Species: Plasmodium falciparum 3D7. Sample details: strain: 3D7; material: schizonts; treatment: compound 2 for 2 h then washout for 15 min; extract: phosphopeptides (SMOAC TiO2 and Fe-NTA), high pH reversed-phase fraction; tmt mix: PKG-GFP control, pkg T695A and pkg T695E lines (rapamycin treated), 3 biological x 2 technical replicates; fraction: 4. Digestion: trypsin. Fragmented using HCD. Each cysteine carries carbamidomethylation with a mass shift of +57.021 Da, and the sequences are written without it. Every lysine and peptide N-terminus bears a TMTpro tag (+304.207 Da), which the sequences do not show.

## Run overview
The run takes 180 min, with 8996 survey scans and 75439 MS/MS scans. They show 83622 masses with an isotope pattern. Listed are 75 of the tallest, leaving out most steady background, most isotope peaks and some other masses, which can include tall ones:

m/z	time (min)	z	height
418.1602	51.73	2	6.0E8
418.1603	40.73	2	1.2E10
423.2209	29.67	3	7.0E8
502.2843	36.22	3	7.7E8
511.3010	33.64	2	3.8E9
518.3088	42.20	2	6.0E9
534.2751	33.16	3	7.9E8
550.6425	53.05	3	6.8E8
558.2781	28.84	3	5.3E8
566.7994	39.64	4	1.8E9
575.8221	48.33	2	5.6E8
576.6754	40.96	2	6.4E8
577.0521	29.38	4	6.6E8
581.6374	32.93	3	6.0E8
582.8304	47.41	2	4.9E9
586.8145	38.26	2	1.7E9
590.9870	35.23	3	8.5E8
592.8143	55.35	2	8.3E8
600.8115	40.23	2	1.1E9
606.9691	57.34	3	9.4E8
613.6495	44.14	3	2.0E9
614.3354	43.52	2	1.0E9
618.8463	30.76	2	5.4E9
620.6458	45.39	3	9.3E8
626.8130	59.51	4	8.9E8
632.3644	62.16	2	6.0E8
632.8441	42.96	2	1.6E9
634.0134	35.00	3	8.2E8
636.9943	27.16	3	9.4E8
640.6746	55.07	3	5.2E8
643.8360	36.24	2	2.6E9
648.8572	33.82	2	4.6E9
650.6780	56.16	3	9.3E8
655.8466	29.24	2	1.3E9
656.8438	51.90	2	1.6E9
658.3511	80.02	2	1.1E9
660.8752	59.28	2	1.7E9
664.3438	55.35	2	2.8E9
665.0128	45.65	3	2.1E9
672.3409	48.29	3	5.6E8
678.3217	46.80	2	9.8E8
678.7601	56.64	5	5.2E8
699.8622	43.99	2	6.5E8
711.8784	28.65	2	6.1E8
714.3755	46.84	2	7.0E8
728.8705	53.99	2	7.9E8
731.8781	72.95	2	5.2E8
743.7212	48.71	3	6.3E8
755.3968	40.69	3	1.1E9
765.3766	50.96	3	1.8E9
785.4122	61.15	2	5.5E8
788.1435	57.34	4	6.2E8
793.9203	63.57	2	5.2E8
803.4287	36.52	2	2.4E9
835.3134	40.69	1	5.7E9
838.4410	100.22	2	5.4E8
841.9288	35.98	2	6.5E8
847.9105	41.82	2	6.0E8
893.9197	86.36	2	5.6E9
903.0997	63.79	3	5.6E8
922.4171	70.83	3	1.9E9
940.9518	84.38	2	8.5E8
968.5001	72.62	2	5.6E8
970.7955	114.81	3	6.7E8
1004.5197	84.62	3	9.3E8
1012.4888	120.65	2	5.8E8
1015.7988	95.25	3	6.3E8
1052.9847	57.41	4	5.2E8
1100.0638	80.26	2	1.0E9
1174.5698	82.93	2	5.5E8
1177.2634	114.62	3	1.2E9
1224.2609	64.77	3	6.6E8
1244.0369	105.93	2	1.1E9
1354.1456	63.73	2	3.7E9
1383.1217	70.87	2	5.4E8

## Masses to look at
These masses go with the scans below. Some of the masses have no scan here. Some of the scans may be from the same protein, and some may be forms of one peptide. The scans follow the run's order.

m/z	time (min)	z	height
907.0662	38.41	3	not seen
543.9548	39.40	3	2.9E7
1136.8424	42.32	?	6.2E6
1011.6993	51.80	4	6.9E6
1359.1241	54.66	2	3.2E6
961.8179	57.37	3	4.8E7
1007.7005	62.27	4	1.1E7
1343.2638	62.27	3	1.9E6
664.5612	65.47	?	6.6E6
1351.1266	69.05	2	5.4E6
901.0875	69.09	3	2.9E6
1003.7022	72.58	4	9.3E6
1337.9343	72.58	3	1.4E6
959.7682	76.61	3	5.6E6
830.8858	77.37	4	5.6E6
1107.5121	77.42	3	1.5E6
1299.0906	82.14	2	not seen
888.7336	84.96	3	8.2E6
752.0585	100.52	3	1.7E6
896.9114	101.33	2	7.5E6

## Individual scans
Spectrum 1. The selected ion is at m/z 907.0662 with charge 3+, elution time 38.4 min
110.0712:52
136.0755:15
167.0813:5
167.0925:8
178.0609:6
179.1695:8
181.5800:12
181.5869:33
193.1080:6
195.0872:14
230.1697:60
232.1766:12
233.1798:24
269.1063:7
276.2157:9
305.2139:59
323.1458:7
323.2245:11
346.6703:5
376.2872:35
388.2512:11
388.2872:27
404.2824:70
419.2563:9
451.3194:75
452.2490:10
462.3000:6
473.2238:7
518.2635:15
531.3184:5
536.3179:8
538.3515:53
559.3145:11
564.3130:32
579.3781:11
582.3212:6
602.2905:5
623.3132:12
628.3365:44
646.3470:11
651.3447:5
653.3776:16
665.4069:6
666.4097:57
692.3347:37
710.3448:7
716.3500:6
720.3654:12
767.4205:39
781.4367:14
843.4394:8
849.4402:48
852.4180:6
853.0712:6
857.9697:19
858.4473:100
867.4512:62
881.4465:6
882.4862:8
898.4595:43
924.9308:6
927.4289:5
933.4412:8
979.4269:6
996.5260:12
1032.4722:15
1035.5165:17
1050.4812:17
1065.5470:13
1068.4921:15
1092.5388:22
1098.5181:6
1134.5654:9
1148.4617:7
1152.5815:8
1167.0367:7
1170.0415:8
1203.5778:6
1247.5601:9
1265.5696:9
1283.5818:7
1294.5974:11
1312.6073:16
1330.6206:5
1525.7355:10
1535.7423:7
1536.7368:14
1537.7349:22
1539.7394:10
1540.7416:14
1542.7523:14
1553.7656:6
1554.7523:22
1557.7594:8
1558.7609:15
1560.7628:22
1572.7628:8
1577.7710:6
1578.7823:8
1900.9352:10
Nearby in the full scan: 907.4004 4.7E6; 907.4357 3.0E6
Peak identities:
451.32	y1+
305.21	cleaved tag
538.35	y2+
110.07	imm H
898.46	y5+
767.42	y4+
692.33	b4-H3PO4+
1092.54	y7+
1035.52	y6+
653.38	y3+
518.26	y6++
136.08	imm Y
623.31	b3+
559.31	b3-CH4SO+
452.25	b1+
323.15	QGH internal
1203.58	y8-NH3+
602.29	y8-NH3++
Candidates, best first:
  M[+15.9949]GNS[+79.9663]PSSYM[+15.9949]QQGHMNDSK	80%
  M[+15.9949]GNSPS[+79.9663]SYM[+15.9949]QQGHMNDSK	10%
  M[+15.9949]GNSPSS[+79.9663]YM[+15.9949]QQGHMNDSK	5%
Protein: Dynamin-like protein (PF3D7_1145400, Q8IHR4)

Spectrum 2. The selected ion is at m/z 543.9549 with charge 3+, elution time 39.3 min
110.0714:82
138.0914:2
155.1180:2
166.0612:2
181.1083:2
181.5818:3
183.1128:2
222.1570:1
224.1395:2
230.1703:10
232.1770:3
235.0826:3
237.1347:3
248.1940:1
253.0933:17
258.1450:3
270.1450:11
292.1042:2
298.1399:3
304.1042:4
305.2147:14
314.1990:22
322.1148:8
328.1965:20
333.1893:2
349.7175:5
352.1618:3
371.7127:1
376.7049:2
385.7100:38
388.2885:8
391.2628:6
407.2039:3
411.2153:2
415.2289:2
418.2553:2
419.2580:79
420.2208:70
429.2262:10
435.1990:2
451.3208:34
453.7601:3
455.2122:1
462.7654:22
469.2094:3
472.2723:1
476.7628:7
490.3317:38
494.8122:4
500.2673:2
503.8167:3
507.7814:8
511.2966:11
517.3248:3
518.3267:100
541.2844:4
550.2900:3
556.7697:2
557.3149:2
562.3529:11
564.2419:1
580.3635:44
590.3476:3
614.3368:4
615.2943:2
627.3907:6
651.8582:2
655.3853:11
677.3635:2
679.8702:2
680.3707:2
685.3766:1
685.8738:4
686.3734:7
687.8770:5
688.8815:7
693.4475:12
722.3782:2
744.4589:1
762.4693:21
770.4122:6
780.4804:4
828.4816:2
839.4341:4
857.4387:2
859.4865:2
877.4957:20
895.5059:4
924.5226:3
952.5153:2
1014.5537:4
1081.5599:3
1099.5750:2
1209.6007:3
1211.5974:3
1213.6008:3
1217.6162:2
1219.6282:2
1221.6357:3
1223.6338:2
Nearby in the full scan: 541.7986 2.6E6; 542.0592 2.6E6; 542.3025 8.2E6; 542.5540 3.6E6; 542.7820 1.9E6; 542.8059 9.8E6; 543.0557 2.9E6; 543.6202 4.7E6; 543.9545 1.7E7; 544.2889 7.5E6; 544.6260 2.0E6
Peak identities:
518.33	b2+
110.07	imm H
419.26	b1+
420.22	b5-H3PO4++
580.36	y2+
385.71	b4++
490.33	a2+
451.32	y1+
762.47	y4-H3PO4+
328.20	b3++
877.50	y5-H3PO4+
253.09	HD internal
305.21	cleaved tag
693.45	y3+
655.39	b3+
511.30	precursor-H3PO4+++
562.35	y2-H2O+
507.78	y6-H3PO4++
476.76	b6-H3PO4++
627.39	a3+
391.26	a1+
770.41	b4+
839.43	b5-H3PO4+
541.28	b7-H3PO4++
1014.55	y6-H3PO4+
237.13	VH internal
469.21	b5++
1081.56	b7-H3PO4+
1211.60	y7+
352.16	VHD internal
952.52	b6-H3PO4+
556.77	y6++
557.31	y7-H3PO4++
376.70	b4-H2O++
Candidates, best first:
  NVHDS[+79.9663]IEK	99%
Protein: Ankyrin-repeat protein, putative (PF3D7_0627100, C6KTA7)

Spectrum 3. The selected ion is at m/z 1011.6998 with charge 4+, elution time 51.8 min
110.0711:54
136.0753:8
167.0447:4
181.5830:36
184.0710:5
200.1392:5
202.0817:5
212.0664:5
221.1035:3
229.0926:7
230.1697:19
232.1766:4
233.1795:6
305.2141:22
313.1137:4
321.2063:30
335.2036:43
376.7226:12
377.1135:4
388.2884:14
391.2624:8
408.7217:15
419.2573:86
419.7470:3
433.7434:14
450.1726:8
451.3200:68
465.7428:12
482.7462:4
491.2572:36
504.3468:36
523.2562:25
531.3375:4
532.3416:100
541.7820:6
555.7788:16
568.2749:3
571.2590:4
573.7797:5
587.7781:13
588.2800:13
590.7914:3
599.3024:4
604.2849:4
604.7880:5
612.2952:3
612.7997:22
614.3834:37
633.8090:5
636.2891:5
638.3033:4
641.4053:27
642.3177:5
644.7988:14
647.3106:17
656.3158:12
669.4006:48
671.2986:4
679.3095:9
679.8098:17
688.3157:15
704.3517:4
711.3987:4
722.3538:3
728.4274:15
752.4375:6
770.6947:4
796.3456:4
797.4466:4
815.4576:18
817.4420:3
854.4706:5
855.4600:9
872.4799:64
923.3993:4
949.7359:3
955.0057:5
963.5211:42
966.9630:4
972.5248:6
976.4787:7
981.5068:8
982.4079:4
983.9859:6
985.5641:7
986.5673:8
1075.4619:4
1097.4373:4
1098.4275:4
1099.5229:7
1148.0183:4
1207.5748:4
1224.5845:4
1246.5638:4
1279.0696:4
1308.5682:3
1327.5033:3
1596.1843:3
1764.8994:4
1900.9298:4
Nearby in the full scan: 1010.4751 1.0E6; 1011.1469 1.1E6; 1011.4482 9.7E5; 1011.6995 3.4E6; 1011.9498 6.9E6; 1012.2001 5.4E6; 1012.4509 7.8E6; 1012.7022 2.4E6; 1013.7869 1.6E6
Peak identities:
532.34	b2+
419.26	b1+
451.32	y1+
872.48	y5+
110.07	imm H
669.40	b3+
335.20	b3++
614.38	y2+
504.35	a2+
641.41	a3+
523.26	b6++
305.21	cleaved tag
815.46	y4+
408.72	b4++
728.43	y3+
688.32	b9++
644.80	b8++
588.28	b7++ isotope
587.78	b7++
465.74	b5++
679.31	b9-H2O++
855.46	y5-NH3+
136.08	imm Y
391.26	a1+
981.51	b6-CH4SO+
986.57	y6+ isotope
985.56	y6+
229.09	NN internal
752.44	b4-CH4SO+
983.99	y15-H3PO4++
202.08	NS internal
854.47	y5-H2O+
184.07	NS-H2O internal
636.29	b8-NH3++
377.11	M[+15.9949]ND internal
711.40	y3-NH3+
797.45	y4-H2O+
Candidates, best first:
  NIHM[+15.9949]NDENSLM[+15.9949]DNDGERNNS[+79.9663]NNNIGSNYK	85%
  NIHM[+15.9949]NDENS[+79.9663]LM[+15.9949]DNDGERNNSNNNIGSNYK	10%
Protein: Ankyrin-repeat protein, putative (PF3D7_0627100, C6KTA7)

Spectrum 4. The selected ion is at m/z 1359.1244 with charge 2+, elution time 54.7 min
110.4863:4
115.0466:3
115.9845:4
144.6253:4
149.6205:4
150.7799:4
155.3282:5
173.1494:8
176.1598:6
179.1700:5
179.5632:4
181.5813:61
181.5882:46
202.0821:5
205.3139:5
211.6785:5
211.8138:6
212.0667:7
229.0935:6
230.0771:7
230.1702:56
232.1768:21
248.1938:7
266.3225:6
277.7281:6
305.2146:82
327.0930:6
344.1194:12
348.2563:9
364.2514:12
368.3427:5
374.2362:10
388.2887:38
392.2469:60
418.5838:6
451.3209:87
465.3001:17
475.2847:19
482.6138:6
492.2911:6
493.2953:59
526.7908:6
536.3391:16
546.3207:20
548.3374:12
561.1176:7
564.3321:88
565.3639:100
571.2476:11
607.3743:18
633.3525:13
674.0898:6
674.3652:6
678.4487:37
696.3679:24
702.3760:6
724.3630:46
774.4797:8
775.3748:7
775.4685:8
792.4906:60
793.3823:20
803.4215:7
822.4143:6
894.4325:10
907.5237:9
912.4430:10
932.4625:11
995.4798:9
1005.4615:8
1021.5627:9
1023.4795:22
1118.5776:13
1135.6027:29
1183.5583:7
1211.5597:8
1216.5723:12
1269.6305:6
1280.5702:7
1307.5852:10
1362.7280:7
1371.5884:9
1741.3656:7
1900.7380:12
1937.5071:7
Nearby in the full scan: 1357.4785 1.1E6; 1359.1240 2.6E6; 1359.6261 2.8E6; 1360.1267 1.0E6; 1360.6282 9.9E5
Peak identities:
565.36	y2+
564.33	b3+
451.32	y1+
305.21	cleaved tag
392.25	b1+
792.49	y4+
493.30	b2+
724.36	b4+
678.45	y3+
1135.60	y7+
696.37	a4+
1023.48	b7-H2O+
793.38	b5-H2O+
546.32	b3-H2O+
475.28	b2-H2O+
465.30	a2+
536.34	a3+
1118.58	y7-NH3+
548.34	y2-NH3+
344.12	NND internal
364.25	a1+
894.43	b6-H2O+
912.44	b6+
907.52	y5+
1021.56	y6+
1371.59	b10-H3PO4+
775.47	y4-NH3+
774.48	y4-H2O+
230.08	ND internal
1362.73	y9+
229.09	NN internal
202.08	ND-CO internal
Candidates, best first:
  STACSTEM[+15.9949]S[+79.9663]NINNDNINK	70%
  STACS[+79.9663]TEM[+15.9949]SNINNDNINK	15%
  STACST[+79.9663]EM[+15.9949]SNINNDNINK	10%
Protein: Ankyrin-repeat protein, putative (PF3D7_0627100, C6KTA7)

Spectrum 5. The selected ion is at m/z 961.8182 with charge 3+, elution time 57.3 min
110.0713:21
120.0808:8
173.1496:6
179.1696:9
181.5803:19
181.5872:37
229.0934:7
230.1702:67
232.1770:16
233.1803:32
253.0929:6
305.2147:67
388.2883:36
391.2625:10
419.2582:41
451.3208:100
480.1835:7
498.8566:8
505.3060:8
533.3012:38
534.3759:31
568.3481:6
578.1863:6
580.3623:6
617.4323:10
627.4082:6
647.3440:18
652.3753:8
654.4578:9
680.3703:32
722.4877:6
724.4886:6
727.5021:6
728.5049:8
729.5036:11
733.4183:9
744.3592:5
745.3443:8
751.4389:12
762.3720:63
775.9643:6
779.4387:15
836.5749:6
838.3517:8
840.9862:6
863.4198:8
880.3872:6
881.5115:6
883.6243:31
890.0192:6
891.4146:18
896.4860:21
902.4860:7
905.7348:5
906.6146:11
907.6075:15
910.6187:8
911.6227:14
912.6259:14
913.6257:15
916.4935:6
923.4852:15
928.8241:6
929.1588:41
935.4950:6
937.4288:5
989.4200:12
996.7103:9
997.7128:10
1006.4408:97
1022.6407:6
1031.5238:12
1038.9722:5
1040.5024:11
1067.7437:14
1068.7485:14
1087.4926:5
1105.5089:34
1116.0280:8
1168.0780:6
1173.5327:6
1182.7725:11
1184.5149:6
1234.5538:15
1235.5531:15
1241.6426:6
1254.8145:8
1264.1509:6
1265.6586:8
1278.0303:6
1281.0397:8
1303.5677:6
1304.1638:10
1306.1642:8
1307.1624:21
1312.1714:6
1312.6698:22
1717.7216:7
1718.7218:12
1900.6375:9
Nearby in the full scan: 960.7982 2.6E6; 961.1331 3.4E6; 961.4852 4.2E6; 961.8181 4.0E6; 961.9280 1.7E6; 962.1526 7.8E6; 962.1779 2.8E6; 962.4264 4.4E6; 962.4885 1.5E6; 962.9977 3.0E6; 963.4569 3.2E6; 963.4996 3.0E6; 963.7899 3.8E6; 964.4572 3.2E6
Peak identities:
451.32	y1+
1006.44	b6+
305.21	cleaved tag
762.37	b4+
419.26	b1+
929.16	precursor-H3PO4+++ isotope
533.30	b2+
1105.51	b7+
883.62	y2+
534.38	y4++
647.34	b3+
891.41	b5+
1235.55	b8+ isotope
1234.55	b8+
1068.75	y4+ isotope
1067.74	y4+
1718.72	b13-H3PO4+ isotope
989.42	b6-NH3+
1182.77	y5+
617.43	ALK internal
997.71	y3+ isotope
391.26	a1+
996.71	y3+
863.42	a5+
498.86	y3++
505.31	a2+
745.34	b4-NH3+
1717.72	b13-H3PO4+
775.96	y9-H3PO4++
890.02	y11-H3PO4++
1303.57	b9-H3PO4+
627.41	y6++
928.82	precursor-H3PO4+++
1087.49	b7-H2O+
744.36	b4-H2O+
Candidates, best first:
  NNNDEDVES[+79.9663]NNADALKK as its M+1 isotope	99%
Protein: Ankyrin-repeat protein, putative (PF3D7_0627100, C6KTA7)

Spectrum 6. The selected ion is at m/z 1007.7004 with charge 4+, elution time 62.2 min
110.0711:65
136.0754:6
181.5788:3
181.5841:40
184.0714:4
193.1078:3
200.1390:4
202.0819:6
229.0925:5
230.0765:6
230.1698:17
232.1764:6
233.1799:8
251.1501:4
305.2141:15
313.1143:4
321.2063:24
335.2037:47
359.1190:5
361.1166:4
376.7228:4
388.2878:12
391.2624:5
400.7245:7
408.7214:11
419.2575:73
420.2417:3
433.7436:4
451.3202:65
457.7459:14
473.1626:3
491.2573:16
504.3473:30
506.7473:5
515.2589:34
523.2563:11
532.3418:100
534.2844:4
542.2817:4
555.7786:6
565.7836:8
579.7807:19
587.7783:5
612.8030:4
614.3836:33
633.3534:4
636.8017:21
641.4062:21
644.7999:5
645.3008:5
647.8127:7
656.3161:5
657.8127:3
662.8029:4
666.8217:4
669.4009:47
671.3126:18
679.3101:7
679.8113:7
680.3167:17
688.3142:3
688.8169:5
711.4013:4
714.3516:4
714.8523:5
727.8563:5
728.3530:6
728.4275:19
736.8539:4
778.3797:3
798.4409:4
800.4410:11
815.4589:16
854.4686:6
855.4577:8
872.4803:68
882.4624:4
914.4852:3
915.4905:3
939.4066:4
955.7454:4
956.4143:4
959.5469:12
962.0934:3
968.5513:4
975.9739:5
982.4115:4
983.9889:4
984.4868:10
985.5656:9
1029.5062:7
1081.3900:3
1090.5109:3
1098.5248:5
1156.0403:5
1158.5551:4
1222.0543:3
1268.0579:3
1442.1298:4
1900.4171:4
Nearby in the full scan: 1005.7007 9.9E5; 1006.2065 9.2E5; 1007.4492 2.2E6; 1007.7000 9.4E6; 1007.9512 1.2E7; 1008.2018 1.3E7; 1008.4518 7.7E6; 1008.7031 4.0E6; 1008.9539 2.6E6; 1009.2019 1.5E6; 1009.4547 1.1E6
Against scan 3, this peptide measures about 16.00 Da lighter. Shared peaks include scan 3's b3+, b3++, y1+, y2+, y3+, y4+, y5+ and y6+. Moved by the same mass, divided by the ion's charge: that scan's b4++ to 400.72, b5++ to 457.75, b6++ to 515.26, b7++ to 579.78, b8++ to 636.80.
Peak identities:
532.34	b2+
419.26	b1+
872.48	y5+
110.07	imm H
451.32	y1+
669.40	b3+
335.20	b3++
515.26	b6++
614.38	y2+
504.35	a2+
641.41	a3+
636.80	b8++
728.43	y3+
579.78	b7++
671.31	b9-H2O++
680.32	b9++
815.46	y4+
305.21	cleaved tag
457.75	b5++
800.44	b4+
985.57	y6+
855.46	y5-NH3+
400.72	b4++
1029.51	b6+
136.08	imm Y
230.08	ND internal
728.35	b10-NH3++
202.08	NS internal
854.47	y5-H2O+
506.75	b6-NH3++
359.12	NDE internal
391.26	a1+
229.09	NN internal
1156.04	y18-H3PO4++
1098.52	y17-H3PO4++
727.86	b10-H2O++
711.40	y3-NH3+
983.99	y15-H3PO4++
361.12	MND internal
184.07	NS-H2O internal
736.85	b10++
1158.56	b7+
251.15	IH internal
915.49	b5+ isotope
914.49	b5+
473.16	NDEN internal
Candidates, best first:
  NIHMNDENSLM[+15.9949]DNDGERNNS[+79.9663]NNNIGSNYK	95%
Protein: Ankyrin-repeat protein, putative (PF3D7_0627100, C6KTA7)

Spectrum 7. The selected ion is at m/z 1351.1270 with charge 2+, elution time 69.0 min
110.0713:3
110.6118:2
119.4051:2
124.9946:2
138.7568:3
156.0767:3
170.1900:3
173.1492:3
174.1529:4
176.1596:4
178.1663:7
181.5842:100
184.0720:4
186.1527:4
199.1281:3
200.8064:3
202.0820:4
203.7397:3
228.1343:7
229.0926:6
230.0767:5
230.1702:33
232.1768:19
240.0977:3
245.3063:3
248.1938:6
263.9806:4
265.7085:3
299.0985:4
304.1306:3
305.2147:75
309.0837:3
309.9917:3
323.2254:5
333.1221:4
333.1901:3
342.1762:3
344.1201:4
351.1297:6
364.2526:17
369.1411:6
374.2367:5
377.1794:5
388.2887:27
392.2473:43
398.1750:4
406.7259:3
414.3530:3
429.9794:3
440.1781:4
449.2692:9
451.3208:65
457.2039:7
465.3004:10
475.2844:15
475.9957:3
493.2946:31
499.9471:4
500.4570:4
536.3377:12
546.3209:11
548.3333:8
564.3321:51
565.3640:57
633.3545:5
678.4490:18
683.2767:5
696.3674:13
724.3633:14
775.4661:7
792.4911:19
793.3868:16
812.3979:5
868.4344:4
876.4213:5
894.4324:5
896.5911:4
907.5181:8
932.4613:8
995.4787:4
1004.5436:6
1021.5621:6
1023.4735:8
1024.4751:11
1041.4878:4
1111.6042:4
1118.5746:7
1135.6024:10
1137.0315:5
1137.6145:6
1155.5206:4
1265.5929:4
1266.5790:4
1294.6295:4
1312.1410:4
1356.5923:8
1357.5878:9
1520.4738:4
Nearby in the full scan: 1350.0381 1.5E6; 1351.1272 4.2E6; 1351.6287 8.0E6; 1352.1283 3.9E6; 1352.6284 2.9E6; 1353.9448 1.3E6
Peak identities:
305.21	cleaved tag
451.32	y1+
565.36	y2+
564.33	b3+
392.25	b1+
493.29	b2+
792.49	y4+
678.45	y3+
364.25	a1+
793.39	b5-H2O+
475.28	b2-H2O+
724.36	b4+
696.37	a4+
536.34	a3+
546.32	b3-H2O+
465.30	a2+
1135.60	y7+
907.52	y5+
548.33	y2-NH3+
1023.47	b7-H2O+
457.20	INND internal
775.47	y4-NH3+
1118.57	y7-NH3+
228.13	NI internal
1021.56	y6+
229.09	NN internal
1004.54	y6-NH3+
894.43	b6-H2O+
230.08	ND internal
1041.49	b7+
202.08	ND-CO internal
333.12	TAC internal
344.12	NND internal
342.18	NIN internal
Candidates, best first:
  STACSTEMS[+79.9663]NINNDNINK	90%
  STACS[+79.9663]TEMSNINNDNINK	5%
Protein: Ankyrin-repeat protein, putative (PF3D7_0627100, C6KTA7)

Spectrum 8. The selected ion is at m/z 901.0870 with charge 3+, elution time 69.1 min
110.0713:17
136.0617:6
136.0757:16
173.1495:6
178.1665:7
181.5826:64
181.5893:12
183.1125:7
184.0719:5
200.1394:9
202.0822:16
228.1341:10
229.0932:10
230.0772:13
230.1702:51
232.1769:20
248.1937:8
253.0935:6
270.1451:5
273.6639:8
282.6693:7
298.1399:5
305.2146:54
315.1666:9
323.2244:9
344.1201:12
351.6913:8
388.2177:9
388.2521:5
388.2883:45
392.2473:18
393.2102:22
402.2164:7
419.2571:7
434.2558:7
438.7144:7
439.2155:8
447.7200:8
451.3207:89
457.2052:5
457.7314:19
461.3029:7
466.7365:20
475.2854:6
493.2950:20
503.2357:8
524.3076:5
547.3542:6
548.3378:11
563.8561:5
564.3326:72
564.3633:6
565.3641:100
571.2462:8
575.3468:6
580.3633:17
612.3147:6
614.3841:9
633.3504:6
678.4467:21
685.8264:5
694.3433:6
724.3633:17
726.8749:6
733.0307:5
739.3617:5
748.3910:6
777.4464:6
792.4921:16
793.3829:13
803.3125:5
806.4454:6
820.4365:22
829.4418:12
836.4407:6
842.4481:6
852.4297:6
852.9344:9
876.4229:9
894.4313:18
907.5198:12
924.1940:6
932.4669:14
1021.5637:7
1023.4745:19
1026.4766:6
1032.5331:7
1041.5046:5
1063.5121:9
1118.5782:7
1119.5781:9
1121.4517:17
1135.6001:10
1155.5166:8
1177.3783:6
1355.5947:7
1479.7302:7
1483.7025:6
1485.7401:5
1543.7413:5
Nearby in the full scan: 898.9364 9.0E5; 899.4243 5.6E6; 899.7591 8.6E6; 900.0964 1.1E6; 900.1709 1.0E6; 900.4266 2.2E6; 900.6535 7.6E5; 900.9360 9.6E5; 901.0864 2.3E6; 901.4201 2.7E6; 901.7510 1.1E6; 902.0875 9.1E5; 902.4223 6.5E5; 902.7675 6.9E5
The same neutral mass as scan 7, in a different charge state and at about the same time. A modification may sit on another residue here, which would move the fragments between the two sites. Recurring here: that scan's b4+, y1+, y2+, y3+, y4+, y5+, y6+ and y7+.
Peak identities:
565.36	y2+
451.32	y1+
564.33	b3+
305.21	cleaved tag
678.45	y3+
493.30	b2+
1023.47	b7-H3PO4+
894.43	b6-H3PO4+
392.25	b1+
724.36	b4+
1121.45	b7+
792.49	y4+
793.38	b5-H3PO4+
907.52	y5+
344.12	NND internal
548.34	y2-NH3+
1135.60	y7+
315.17	SNI internal
1155.52	y17++
1355.59	b10-H3PO4+
1021.56	y6+
1118.58	y7-NH3+
547.35	y2-H2O+
475.29	b2-H2O+
457.21	INND internal
Candidates, best first:
  STACS[+79.9663]TEMSNINNDNINK	90%
  STACST[+79.9663]EMSNINNDNINK	10%
Protein: Ankyrin-repeat protein, putative (PF3D7_0627100, C6KTA7)

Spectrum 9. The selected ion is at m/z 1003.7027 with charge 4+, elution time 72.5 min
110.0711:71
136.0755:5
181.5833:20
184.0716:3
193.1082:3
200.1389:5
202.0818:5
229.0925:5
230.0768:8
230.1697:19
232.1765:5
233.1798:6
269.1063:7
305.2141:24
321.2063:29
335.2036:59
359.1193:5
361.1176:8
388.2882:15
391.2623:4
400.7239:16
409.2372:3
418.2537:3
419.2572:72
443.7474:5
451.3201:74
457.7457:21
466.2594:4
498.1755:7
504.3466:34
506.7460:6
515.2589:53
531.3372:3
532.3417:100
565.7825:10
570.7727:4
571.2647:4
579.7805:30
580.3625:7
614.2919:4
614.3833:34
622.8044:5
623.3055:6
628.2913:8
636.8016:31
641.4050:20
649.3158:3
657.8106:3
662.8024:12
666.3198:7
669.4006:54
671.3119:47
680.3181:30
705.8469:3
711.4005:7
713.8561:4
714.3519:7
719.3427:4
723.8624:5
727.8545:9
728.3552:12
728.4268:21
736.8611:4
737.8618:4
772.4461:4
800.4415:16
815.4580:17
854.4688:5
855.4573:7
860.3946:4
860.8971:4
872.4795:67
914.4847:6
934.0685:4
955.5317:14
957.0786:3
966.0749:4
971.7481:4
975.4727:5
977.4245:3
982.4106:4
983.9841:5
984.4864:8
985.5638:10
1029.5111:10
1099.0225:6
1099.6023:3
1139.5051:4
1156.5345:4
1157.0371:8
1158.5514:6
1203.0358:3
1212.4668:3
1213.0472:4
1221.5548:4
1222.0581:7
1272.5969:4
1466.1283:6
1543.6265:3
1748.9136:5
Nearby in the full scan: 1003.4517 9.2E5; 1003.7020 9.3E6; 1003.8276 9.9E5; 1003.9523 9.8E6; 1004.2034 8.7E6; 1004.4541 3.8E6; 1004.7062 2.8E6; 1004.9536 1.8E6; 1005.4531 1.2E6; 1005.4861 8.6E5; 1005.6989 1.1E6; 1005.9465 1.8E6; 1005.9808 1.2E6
Compared with scan 6, this peptide measures about 15.99 Da lighter. The peaks in common include that scan's b9++, b10++, y1+, y2+, y3+, y4+, y5+ and y6+.
Peak identities:
532.34	b2+
451.32	y1+
419.26	b1+
110.07	imm H
872.48	y5+
335.20	b3++
669.40	b3+
515.26	b6++
671.31	b9-H2O++
614.38	y2+
504.35	a2+
636.80	b8++
579.78	b7++
680.32	b9++
305.21	cleaved tag
457.75	b5++
728.43	y3+
641.41	a3+
815.46	y4+
400.72	b4++
800.44	b4+
728.36	b10-H2O++ isotope
985.56	y6+
1029.51	b6+
727.85	b10-H2O++
628.29	b8-NH3++
361.12	MND internal
230.08	ND internal
984.49	y15-H3PO4++ isotope
711.40	y3-NH3+
498.18	HMND internal
1222.06	y19-H3PO4++ isotope
855.46	y5-NH3+
269.11	HM internal
506.75	b6-NH3++
914.48	b5+
1158.55	b7+
136.08	imm Y
359.12	NDE internal
229.09	NN internal
854.47	y5-H2O+
983.98	y15-H3PO4++
202.08	NS internal
1272.60	b8+
571.26	b7-NH3++
772.45	a4+
391.26	a1+
1221.55	y19-H3PO4++
570.77	b7-H2O++
736.86	b10++
184.07	NS-H2O internal
1099.60	y7+
Candidates, best first:
  NIHMNDENSLMDNDGERNNS[+79.9663]NNNIGSNYK	95%
  NIHMNDENS[+79.9663]LMDNDGERNNSNNNIGSNYK	5%
Protein: Ankyrin-repeat protein, putative (PF3D7_0627100, C6KTA7)

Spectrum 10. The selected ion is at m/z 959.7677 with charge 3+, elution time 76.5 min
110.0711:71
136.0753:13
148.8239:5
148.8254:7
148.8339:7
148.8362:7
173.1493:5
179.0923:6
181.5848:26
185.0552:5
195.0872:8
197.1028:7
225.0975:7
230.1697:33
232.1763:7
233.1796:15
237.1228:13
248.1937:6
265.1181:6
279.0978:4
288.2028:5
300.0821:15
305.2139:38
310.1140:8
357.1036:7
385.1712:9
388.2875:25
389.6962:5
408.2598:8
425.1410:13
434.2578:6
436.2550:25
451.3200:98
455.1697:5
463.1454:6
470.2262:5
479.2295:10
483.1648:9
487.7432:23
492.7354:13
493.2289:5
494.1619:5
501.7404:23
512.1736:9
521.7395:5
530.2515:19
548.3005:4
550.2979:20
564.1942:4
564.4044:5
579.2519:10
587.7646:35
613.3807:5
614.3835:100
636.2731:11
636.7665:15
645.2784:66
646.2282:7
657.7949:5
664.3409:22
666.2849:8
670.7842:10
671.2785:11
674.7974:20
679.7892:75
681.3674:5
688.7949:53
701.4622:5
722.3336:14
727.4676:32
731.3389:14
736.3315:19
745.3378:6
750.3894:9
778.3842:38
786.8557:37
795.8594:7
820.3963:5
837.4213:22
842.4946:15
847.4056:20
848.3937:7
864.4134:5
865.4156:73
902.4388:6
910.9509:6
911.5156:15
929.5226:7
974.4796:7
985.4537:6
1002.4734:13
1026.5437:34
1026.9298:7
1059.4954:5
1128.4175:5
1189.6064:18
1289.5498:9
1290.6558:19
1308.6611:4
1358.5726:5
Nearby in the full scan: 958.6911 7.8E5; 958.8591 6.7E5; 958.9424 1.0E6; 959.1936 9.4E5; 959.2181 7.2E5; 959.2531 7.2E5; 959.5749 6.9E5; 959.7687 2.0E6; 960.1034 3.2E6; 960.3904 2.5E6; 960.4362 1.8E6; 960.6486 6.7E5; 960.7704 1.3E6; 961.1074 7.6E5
Peak identities:
614.38	y2+
451.32	y1+
679.79	b10-H2O++
865.42	b5+
110.07	imm H
645.28	b9++
688.79	b10++
305.21	cleaved tag
778.38	b4+
786.86	b12-H2O++
587.76	b8++
1026.54	y6-H3PO4+
727.47	y3+
436.26	b1+
501.74	b6++
837.42	a5+
664.34	b3+
847.41	b5-H2O+
550.30	b2+
530.25	b7++
1290.66	y8-H3PO4+
736.33	b11-H2O++
1189.61	y7-H3PO4+
911.52	y5-H3PO4+
636.77	b9-NH3++
842.49	y4+
237.12	TY-CO internal
492.74	b6-H2O++
425.14	HGDD internal
136.08	imm Y
1002.47	b6+
636.27	b9-H2O++
579.25	b8-NH3++
1289.55	b9+
750.39	a4+
310.11	HGD internal
195.09	HG internal
408.26	a1+
225.10	SH internal
795.86	b12++
1026.93	b16-H3PO4++
848.39	b5-NH3+
974.48	a6+
197.10	SH-CO internal
265.12	TY internal
745.34	b11++
985.45	b6-NH3+
521.74	b7-NH3++
493.23	b6-NH3++
1059.50	b7+
1358.57	b10-H2O+
279.10	YD internal
Candidates, best first:
  MNNNSHGDDSITYDS[+79.9663]DIYK	95%
Protein: Ankyrin-repeat protein, putative (PF3D7_0627100, C6KTA7)

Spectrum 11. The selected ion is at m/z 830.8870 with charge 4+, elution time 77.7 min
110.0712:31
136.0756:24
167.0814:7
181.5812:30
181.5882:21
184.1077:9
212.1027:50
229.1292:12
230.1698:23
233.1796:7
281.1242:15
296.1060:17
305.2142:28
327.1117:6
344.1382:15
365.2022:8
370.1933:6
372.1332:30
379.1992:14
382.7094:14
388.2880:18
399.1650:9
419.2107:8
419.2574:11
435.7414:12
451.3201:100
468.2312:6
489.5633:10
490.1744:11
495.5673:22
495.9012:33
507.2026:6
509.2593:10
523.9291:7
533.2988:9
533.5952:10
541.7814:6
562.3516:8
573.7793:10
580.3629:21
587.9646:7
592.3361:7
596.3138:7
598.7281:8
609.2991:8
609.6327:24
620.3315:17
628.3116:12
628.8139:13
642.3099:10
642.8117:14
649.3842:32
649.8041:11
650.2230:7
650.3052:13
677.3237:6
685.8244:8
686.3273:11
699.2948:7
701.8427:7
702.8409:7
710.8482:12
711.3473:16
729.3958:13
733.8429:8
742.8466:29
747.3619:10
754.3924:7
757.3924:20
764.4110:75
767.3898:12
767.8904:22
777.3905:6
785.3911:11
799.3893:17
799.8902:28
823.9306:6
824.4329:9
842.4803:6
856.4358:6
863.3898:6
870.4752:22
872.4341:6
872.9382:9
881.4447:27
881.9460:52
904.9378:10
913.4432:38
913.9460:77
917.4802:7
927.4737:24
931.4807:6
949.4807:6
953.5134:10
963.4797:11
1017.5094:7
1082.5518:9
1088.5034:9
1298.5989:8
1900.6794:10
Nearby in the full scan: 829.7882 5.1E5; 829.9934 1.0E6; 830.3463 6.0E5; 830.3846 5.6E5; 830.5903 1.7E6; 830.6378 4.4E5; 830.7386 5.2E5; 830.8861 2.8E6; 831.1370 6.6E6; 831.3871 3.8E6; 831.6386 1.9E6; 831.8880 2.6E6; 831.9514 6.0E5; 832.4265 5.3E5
Peak identities:
451.32	y1+
913.95	b13++ isotope
764.41	y4-H3PO4+
212.10	PN internal
913.44	b13++
495.90	b10+++ isotope
649.38	y3-H3PO4+
110.07	imm H
372.13	PNC internal
742.85	b10++
799.89	b11++ isotope
305.21	cleaved tag
136.08	imm Y
927.47	y5-H3PO4+
870.48	b5+
495.57	b10+++
580.36	y2+
757.39	b4+
799.39	b11++
620.33	b3+
379.20	b4++
642.81	b8++ isotope
382.71	y4-H3PO4++
650.31	y8-H3PO4++ isotope
729.40	a4+
435.74	b5++
419.26	b1+
686.33	b9++ isotope
649.80	y8-H3PO4++
747.36	y3+
953.51	b6-CH4SO+
573.78	b7++
904.94	b13-NH3++
642.31	b8++
509.26	b6++
533.30	b2+
184.11	PN-CO internal
1082.55	b7-CH4SO+
609.30	b13+++
733.84	b10-H2O++
562.35	y2-H2O+
685.82	b9++
1298.60	y8-H3PO4+
1017.51	b6+
592.34	a3+
650.22	PNCYD internal
842.48	a5+
370.19	b4-H2O++
Candidates, best first:
  NNSHLM[+15.9949]EHSNLLDVPNCYDS[+79.9663]EK	99%
Protein: Ankyrin-repeat protein, putative (PF3D7_0627100, C6KTA7)

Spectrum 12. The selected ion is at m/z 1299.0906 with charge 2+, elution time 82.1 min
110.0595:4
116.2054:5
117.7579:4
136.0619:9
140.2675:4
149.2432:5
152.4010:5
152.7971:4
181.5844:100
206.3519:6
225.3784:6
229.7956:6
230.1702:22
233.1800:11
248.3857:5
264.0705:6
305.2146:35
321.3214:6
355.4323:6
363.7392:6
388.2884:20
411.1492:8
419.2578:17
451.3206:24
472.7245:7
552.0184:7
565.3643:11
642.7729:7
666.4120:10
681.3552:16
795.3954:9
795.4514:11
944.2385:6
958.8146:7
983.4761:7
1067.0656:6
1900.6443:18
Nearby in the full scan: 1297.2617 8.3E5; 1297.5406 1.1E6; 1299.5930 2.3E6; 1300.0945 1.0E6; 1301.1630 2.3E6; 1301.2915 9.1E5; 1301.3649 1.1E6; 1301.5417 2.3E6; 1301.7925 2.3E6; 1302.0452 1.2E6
Peak identities:
305.21	cleaved tag
451.32	y1+
419.26	b1+
681.36	b3+
565.36	y2+
795.45	y4+
666.41	y3+
795.40	b4+
983.48	b6+
Candidates, best first:
  NFDNTSICTS[+79.9663]YDETNK	50%
  NFDNTSICT[+79.9663]SYDETNK	25%
  NFDNTSICTSY[+79.9663]DETNK	15%
Protein: Ankyrin-repeat protein, putative (PF3D7_0627100, C6KTA7)

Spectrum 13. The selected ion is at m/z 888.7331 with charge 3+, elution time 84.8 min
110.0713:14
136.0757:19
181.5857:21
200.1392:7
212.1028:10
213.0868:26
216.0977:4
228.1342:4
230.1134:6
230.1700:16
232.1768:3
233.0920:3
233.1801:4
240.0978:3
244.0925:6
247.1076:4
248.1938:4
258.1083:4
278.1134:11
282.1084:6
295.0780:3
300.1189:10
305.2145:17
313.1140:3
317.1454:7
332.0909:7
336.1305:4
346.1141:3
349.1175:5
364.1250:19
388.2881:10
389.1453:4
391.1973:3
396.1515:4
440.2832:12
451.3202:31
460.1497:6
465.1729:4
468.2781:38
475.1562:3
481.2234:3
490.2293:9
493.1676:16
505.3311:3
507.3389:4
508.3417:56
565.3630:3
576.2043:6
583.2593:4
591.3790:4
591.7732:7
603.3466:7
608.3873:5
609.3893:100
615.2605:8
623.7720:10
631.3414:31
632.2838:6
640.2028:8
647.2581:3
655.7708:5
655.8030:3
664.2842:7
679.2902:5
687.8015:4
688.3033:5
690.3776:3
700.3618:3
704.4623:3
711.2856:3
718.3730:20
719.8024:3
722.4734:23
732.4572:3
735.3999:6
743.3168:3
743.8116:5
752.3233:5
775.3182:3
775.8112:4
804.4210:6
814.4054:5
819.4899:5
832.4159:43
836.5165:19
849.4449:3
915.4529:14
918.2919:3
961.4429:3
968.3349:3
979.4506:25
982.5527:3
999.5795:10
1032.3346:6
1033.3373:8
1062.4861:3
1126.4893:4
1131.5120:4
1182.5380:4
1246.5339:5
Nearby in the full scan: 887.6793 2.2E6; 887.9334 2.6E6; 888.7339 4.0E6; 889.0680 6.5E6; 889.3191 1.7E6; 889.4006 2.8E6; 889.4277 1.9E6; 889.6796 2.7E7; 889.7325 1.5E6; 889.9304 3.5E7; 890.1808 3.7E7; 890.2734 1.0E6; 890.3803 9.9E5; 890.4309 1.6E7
Peak identities:
609.39	y3+
508.34	y2+
832.42	b4+
468.28	b1+
631.34	b2+
451.32	y1+
979.45	b5+
722.47	y4+
718.37	b3+
136.08	imm Y
836.52	y5+
305.21	cleaved tag
915.45	b5-CH4SO+
440.28	a1+
278.11	YN internal
999.58	y6+
603.35	a2+
200.14	NI-CO internal
230.11	QE-CO internal
804.42	a4+
244.09	DQ internal
814.41	b4-H2O+
819.49	y5-NH3+
349.12	SNM[+15.9949] internal
258.11	QE internal
591.38	y3-H2O+
216.10	DQ-CO internal
228.13	NI internal
1126.49	b6+
1062.49	b6-CH4SO+
700.36	b3-H2O+
961.44	b5-H2O+
240.10	QE-H2O internal
295.08	M[+15.9949]M[+15.9949] internal
982.55	y6-NH3+
704.46	y4-H2O+
391.20	YNI internal
690.38	a3+
Candidates, best first:
  YYSNM[+15.9949]M[+15.9949]S[+79.9663]DQEYNITGK	99%
Protein: Dynamin-like protein (PF3D7_1145400, Q8IHR4)

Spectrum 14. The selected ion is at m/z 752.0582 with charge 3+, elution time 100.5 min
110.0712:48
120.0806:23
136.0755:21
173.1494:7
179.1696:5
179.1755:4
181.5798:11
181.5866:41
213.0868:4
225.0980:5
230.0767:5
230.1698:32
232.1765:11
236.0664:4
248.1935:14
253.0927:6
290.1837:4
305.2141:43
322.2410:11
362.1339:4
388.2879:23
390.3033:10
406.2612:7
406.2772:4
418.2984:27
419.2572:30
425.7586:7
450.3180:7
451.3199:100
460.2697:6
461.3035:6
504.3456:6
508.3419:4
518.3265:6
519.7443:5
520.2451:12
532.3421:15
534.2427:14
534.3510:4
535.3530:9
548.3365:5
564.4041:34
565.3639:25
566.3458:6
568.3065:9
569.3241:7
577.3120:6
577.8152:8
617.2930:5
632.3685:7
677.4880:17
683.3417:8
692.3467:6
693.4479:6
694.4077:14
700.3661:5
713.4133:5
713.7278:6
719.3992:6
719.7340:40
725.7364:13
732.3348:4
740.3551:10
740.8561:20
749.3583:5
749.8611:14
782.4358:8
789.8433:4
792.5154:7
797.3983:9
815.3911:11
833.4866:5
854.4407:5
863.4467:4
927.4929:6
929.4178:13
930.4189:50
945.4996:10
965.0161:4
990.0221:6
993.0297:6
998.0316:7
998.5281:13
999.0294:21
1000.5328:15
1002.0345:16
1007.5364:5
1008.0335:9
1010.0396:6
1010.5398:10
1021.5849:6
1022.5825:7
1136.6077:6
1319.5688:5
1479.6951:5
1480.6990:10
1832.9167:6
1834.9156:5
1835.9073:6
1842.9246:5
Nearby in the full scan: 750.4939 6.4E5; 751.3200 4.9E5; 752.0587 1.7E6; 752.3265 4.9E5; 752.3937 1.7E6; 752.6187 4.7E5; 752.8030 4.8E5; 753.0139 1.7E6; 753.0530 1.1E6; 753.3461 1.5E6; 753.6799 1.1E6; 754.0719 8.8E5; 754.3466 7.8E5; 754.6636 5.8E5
Peak identities:
451.32	y1+
305.21	cleaved tag
564.40	y2+
418.30	b1+
565.36	b2+
120.08	imm F
677.49	y3+
694.41	b3+
740.36	b10-H3PO4++
390.30	a1+
568.31	b7-H3PO4++
792.52	y4+
1022.58	y6+ isotope
425.76	b4++
1136.61	y7+
460.27	b5-H3PO4++
719.40	precursor-H3PO4+++
1021.58	y6+
617.29	b7++
833.49	b4-NH3+
1479.70	b10-H3PO4+
Candidates, best first:
  IFERS[+79.9663]TDNDDLLK	95%
  IFERST[+79.9663]DNDDLLK	5%
Protein: Ankyrin-repeat protein, putative (PF3D7_0627100, C6KTA7)

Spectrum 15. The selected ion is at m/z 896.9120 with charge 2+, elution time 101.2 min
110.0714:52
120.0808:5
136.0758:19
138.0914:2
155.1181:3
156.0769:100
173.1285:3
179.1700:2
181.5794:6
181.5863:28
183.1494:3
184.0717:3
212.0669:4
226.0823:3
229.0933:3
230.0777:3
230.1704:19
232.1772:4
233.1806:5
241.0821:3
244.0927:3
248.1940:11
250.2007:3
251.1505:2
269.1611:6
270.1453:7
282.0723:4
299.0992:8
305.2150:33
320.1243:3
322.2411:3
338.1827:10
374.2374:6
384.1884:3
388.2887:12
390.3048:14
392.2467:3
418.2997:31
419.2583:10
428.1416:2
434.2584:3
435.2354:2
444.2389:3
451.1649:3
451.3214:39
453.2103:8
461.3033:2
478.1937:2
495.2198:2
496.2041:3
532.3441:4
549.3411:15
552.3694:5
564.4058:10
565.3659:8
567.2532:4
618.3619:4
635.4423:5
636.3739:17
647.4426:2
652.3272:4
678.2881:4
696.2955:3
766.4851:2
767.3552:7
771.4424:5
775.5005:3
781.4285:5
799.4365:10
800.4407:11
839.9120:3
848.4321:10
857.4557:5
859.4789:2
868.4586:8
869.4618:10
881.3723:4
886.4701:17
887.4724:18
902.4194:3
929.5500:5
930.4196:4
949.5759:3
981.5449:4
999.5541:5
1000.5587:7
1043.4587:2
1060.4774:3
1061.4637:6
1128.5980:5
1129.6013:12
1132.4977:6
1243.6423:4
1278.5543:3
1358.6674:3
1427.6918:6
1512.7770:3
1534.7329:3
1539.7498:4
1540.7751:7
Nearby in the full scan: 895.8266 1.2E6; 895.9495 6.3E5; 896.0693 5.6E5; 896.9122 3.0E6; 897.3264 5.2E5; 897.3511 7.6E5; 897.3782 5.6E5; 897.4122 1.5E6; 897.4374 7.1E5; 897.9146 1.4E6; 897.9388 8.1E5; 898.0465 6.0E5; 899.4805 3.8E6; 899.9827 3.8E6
Peak identities:
156.08	y1+
110.07	imm H
305.22	cleaved tag
418.30	b1+
136.08	imm Y
887.47	b5+ isotope
886.47	b5+
636.37	b3+
549.34	b2+
390.30	a1+
799.44	b4+
338.18	y3-H3PO4+
453.21	y4-H3PO4+
868.46	b5-H2O+
269.16	y2+
781.43	b4-H2O+
999.55	b6+
1128.60	b7+
771.44	a4+
567.25	y5-H3PO4+
981.54	b6-H2O+
618.36	b3-H2O+
226.08	EN-H2O internal
230.08	ND internal
244.09	EN internal
696.30	y6-H3PO4+
251.15	y2-H2O+
Candidates, best first:
  IMSYSIENDS[+79.9663]IH	99%
Protein: Ankyrin-repeat protein, putative (PF3D7_0627100, C6KTA7)

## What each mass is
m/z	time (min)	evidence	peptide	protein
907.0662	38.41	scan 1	M[+15.9949]GNS[+79.9663]PSSYM[+15.9949]QQGHMNDSK (site uncertain)	Dynamin-like protein (Q8IHR4)
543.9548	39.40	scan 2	NVHDS[+79.9663]IEK	Ankyrin-repeat protein, putative (C6KTA7)
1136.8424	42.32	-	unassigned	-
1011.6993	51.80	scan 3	NIHM[+15.9949]NDENSLM[+15.9949]DNDGERNNS[+79.9663]NNNIGSNYK (site uncertain)	Ankyrin-repeat protein, putative (C6KTA7)
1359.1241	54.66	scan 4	STACSTEM[+15.9949]S[+79.9663]NINNDNINK (site uncertain)	Ankyrin-repeat protein, putative (C6KTA7)
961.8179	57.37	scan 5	NNNDEDVES[+79.9663]NNADALKK as its M+1 isotope	Ankyrin-repeat protein, putative (C6KTA7)
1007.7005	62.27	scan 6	NIHMNDENSLM[+15.9949]DNDGERNNS[+79.9663]NNNIGSNYK	Ankyrin-repeat protein, putative (C6KTA7)
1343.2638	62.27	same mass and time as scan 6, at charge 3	NIHMNDENSLM[+15.9949]DNDGERNNS[+79.9663]NNNIGSNYK	Ankyrin-repeat protein, putative (C6KTA7)
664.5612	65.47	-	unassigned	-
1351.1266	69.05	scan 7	STACSTEMS[+79.9663]NINNDNINK (site uncertain)	Ankyrin-repeat protein, putative (C6KTA7)
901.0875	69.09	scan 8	STACS[+79.9663]TEMSNINNDNINK (site uncertain)	Ankyrin-repeat protein, putative (C6KTA7)
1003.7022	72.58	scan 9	NIHMNDENSLMDNDGERNNS[+79.9663]NNNIGSNYK (site uncertain)	Ankyrin-repeat protein, putative (C6KTA7)
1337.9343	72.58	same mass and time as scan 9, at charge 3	NIHMNDENSLMDNDGERNNS[+79.9663]NNNIGSNYK (site uncertain)	Ankyrin-repeat protein, putative (C6KTA7)
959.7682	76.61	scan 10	MNNNSHGDDSITYDS[+79.9663]DIYK	Ankyrin-repeat protein, putative (C6KTA7)
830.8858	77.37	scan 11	NNSHLM[+15.9949]EHSNLLDVPNCYDS[+79.9663]EK	Ankyrin-repeat protein, putative (C6KTA7)
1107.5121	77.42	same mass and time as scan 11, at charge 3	NNSHLM[+15.9949]EHSNLLDVPNCYDS[+79.9663]EK	Ankyrin-repeat protein, putative (C6KTA7)
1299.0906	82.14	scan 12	NFDNTSICTS[+79.9663]YDETNK (site uncertain)	Ankyrin-repeat protein, putative (C6KTA7)
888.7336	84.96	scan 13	YYSNM[+15.9949]M[+15.9949]S[+79.9663]DQEYNITGK	Dynamin-like protein (Q8IHR4)
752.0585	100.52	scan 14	IFERS[+79.9663]TDNDDLLK (site uncertain)	Ankyrin-repeat protein, putative (C6KTA7)
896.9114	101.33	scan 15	IMSYSIENDS[+79.9663]IH	Ankyrin-repeat protein, putative (C6KTA7)

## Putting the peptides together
- Scans 1 and 13: 2 peptides of Dynamin-like protein (PF3D7_1145400, Q8IHR4). These scans cover residues 574-589 and 799-816 of its 837 residues.
- Scans 2, 3, 4, 5, 6, 7, 8, 9, 10, 11, 12, 14 and 15: 9 peptides of Ankyrin-repeat protein, putative (PF3D7_0627100, C6KTA7). These scans cover residues 96-113, 477-492, 646-658, 661-668, 763-784, 797-815, 869-897, 1276-1292 and 1701-1712 of its 1712 residues.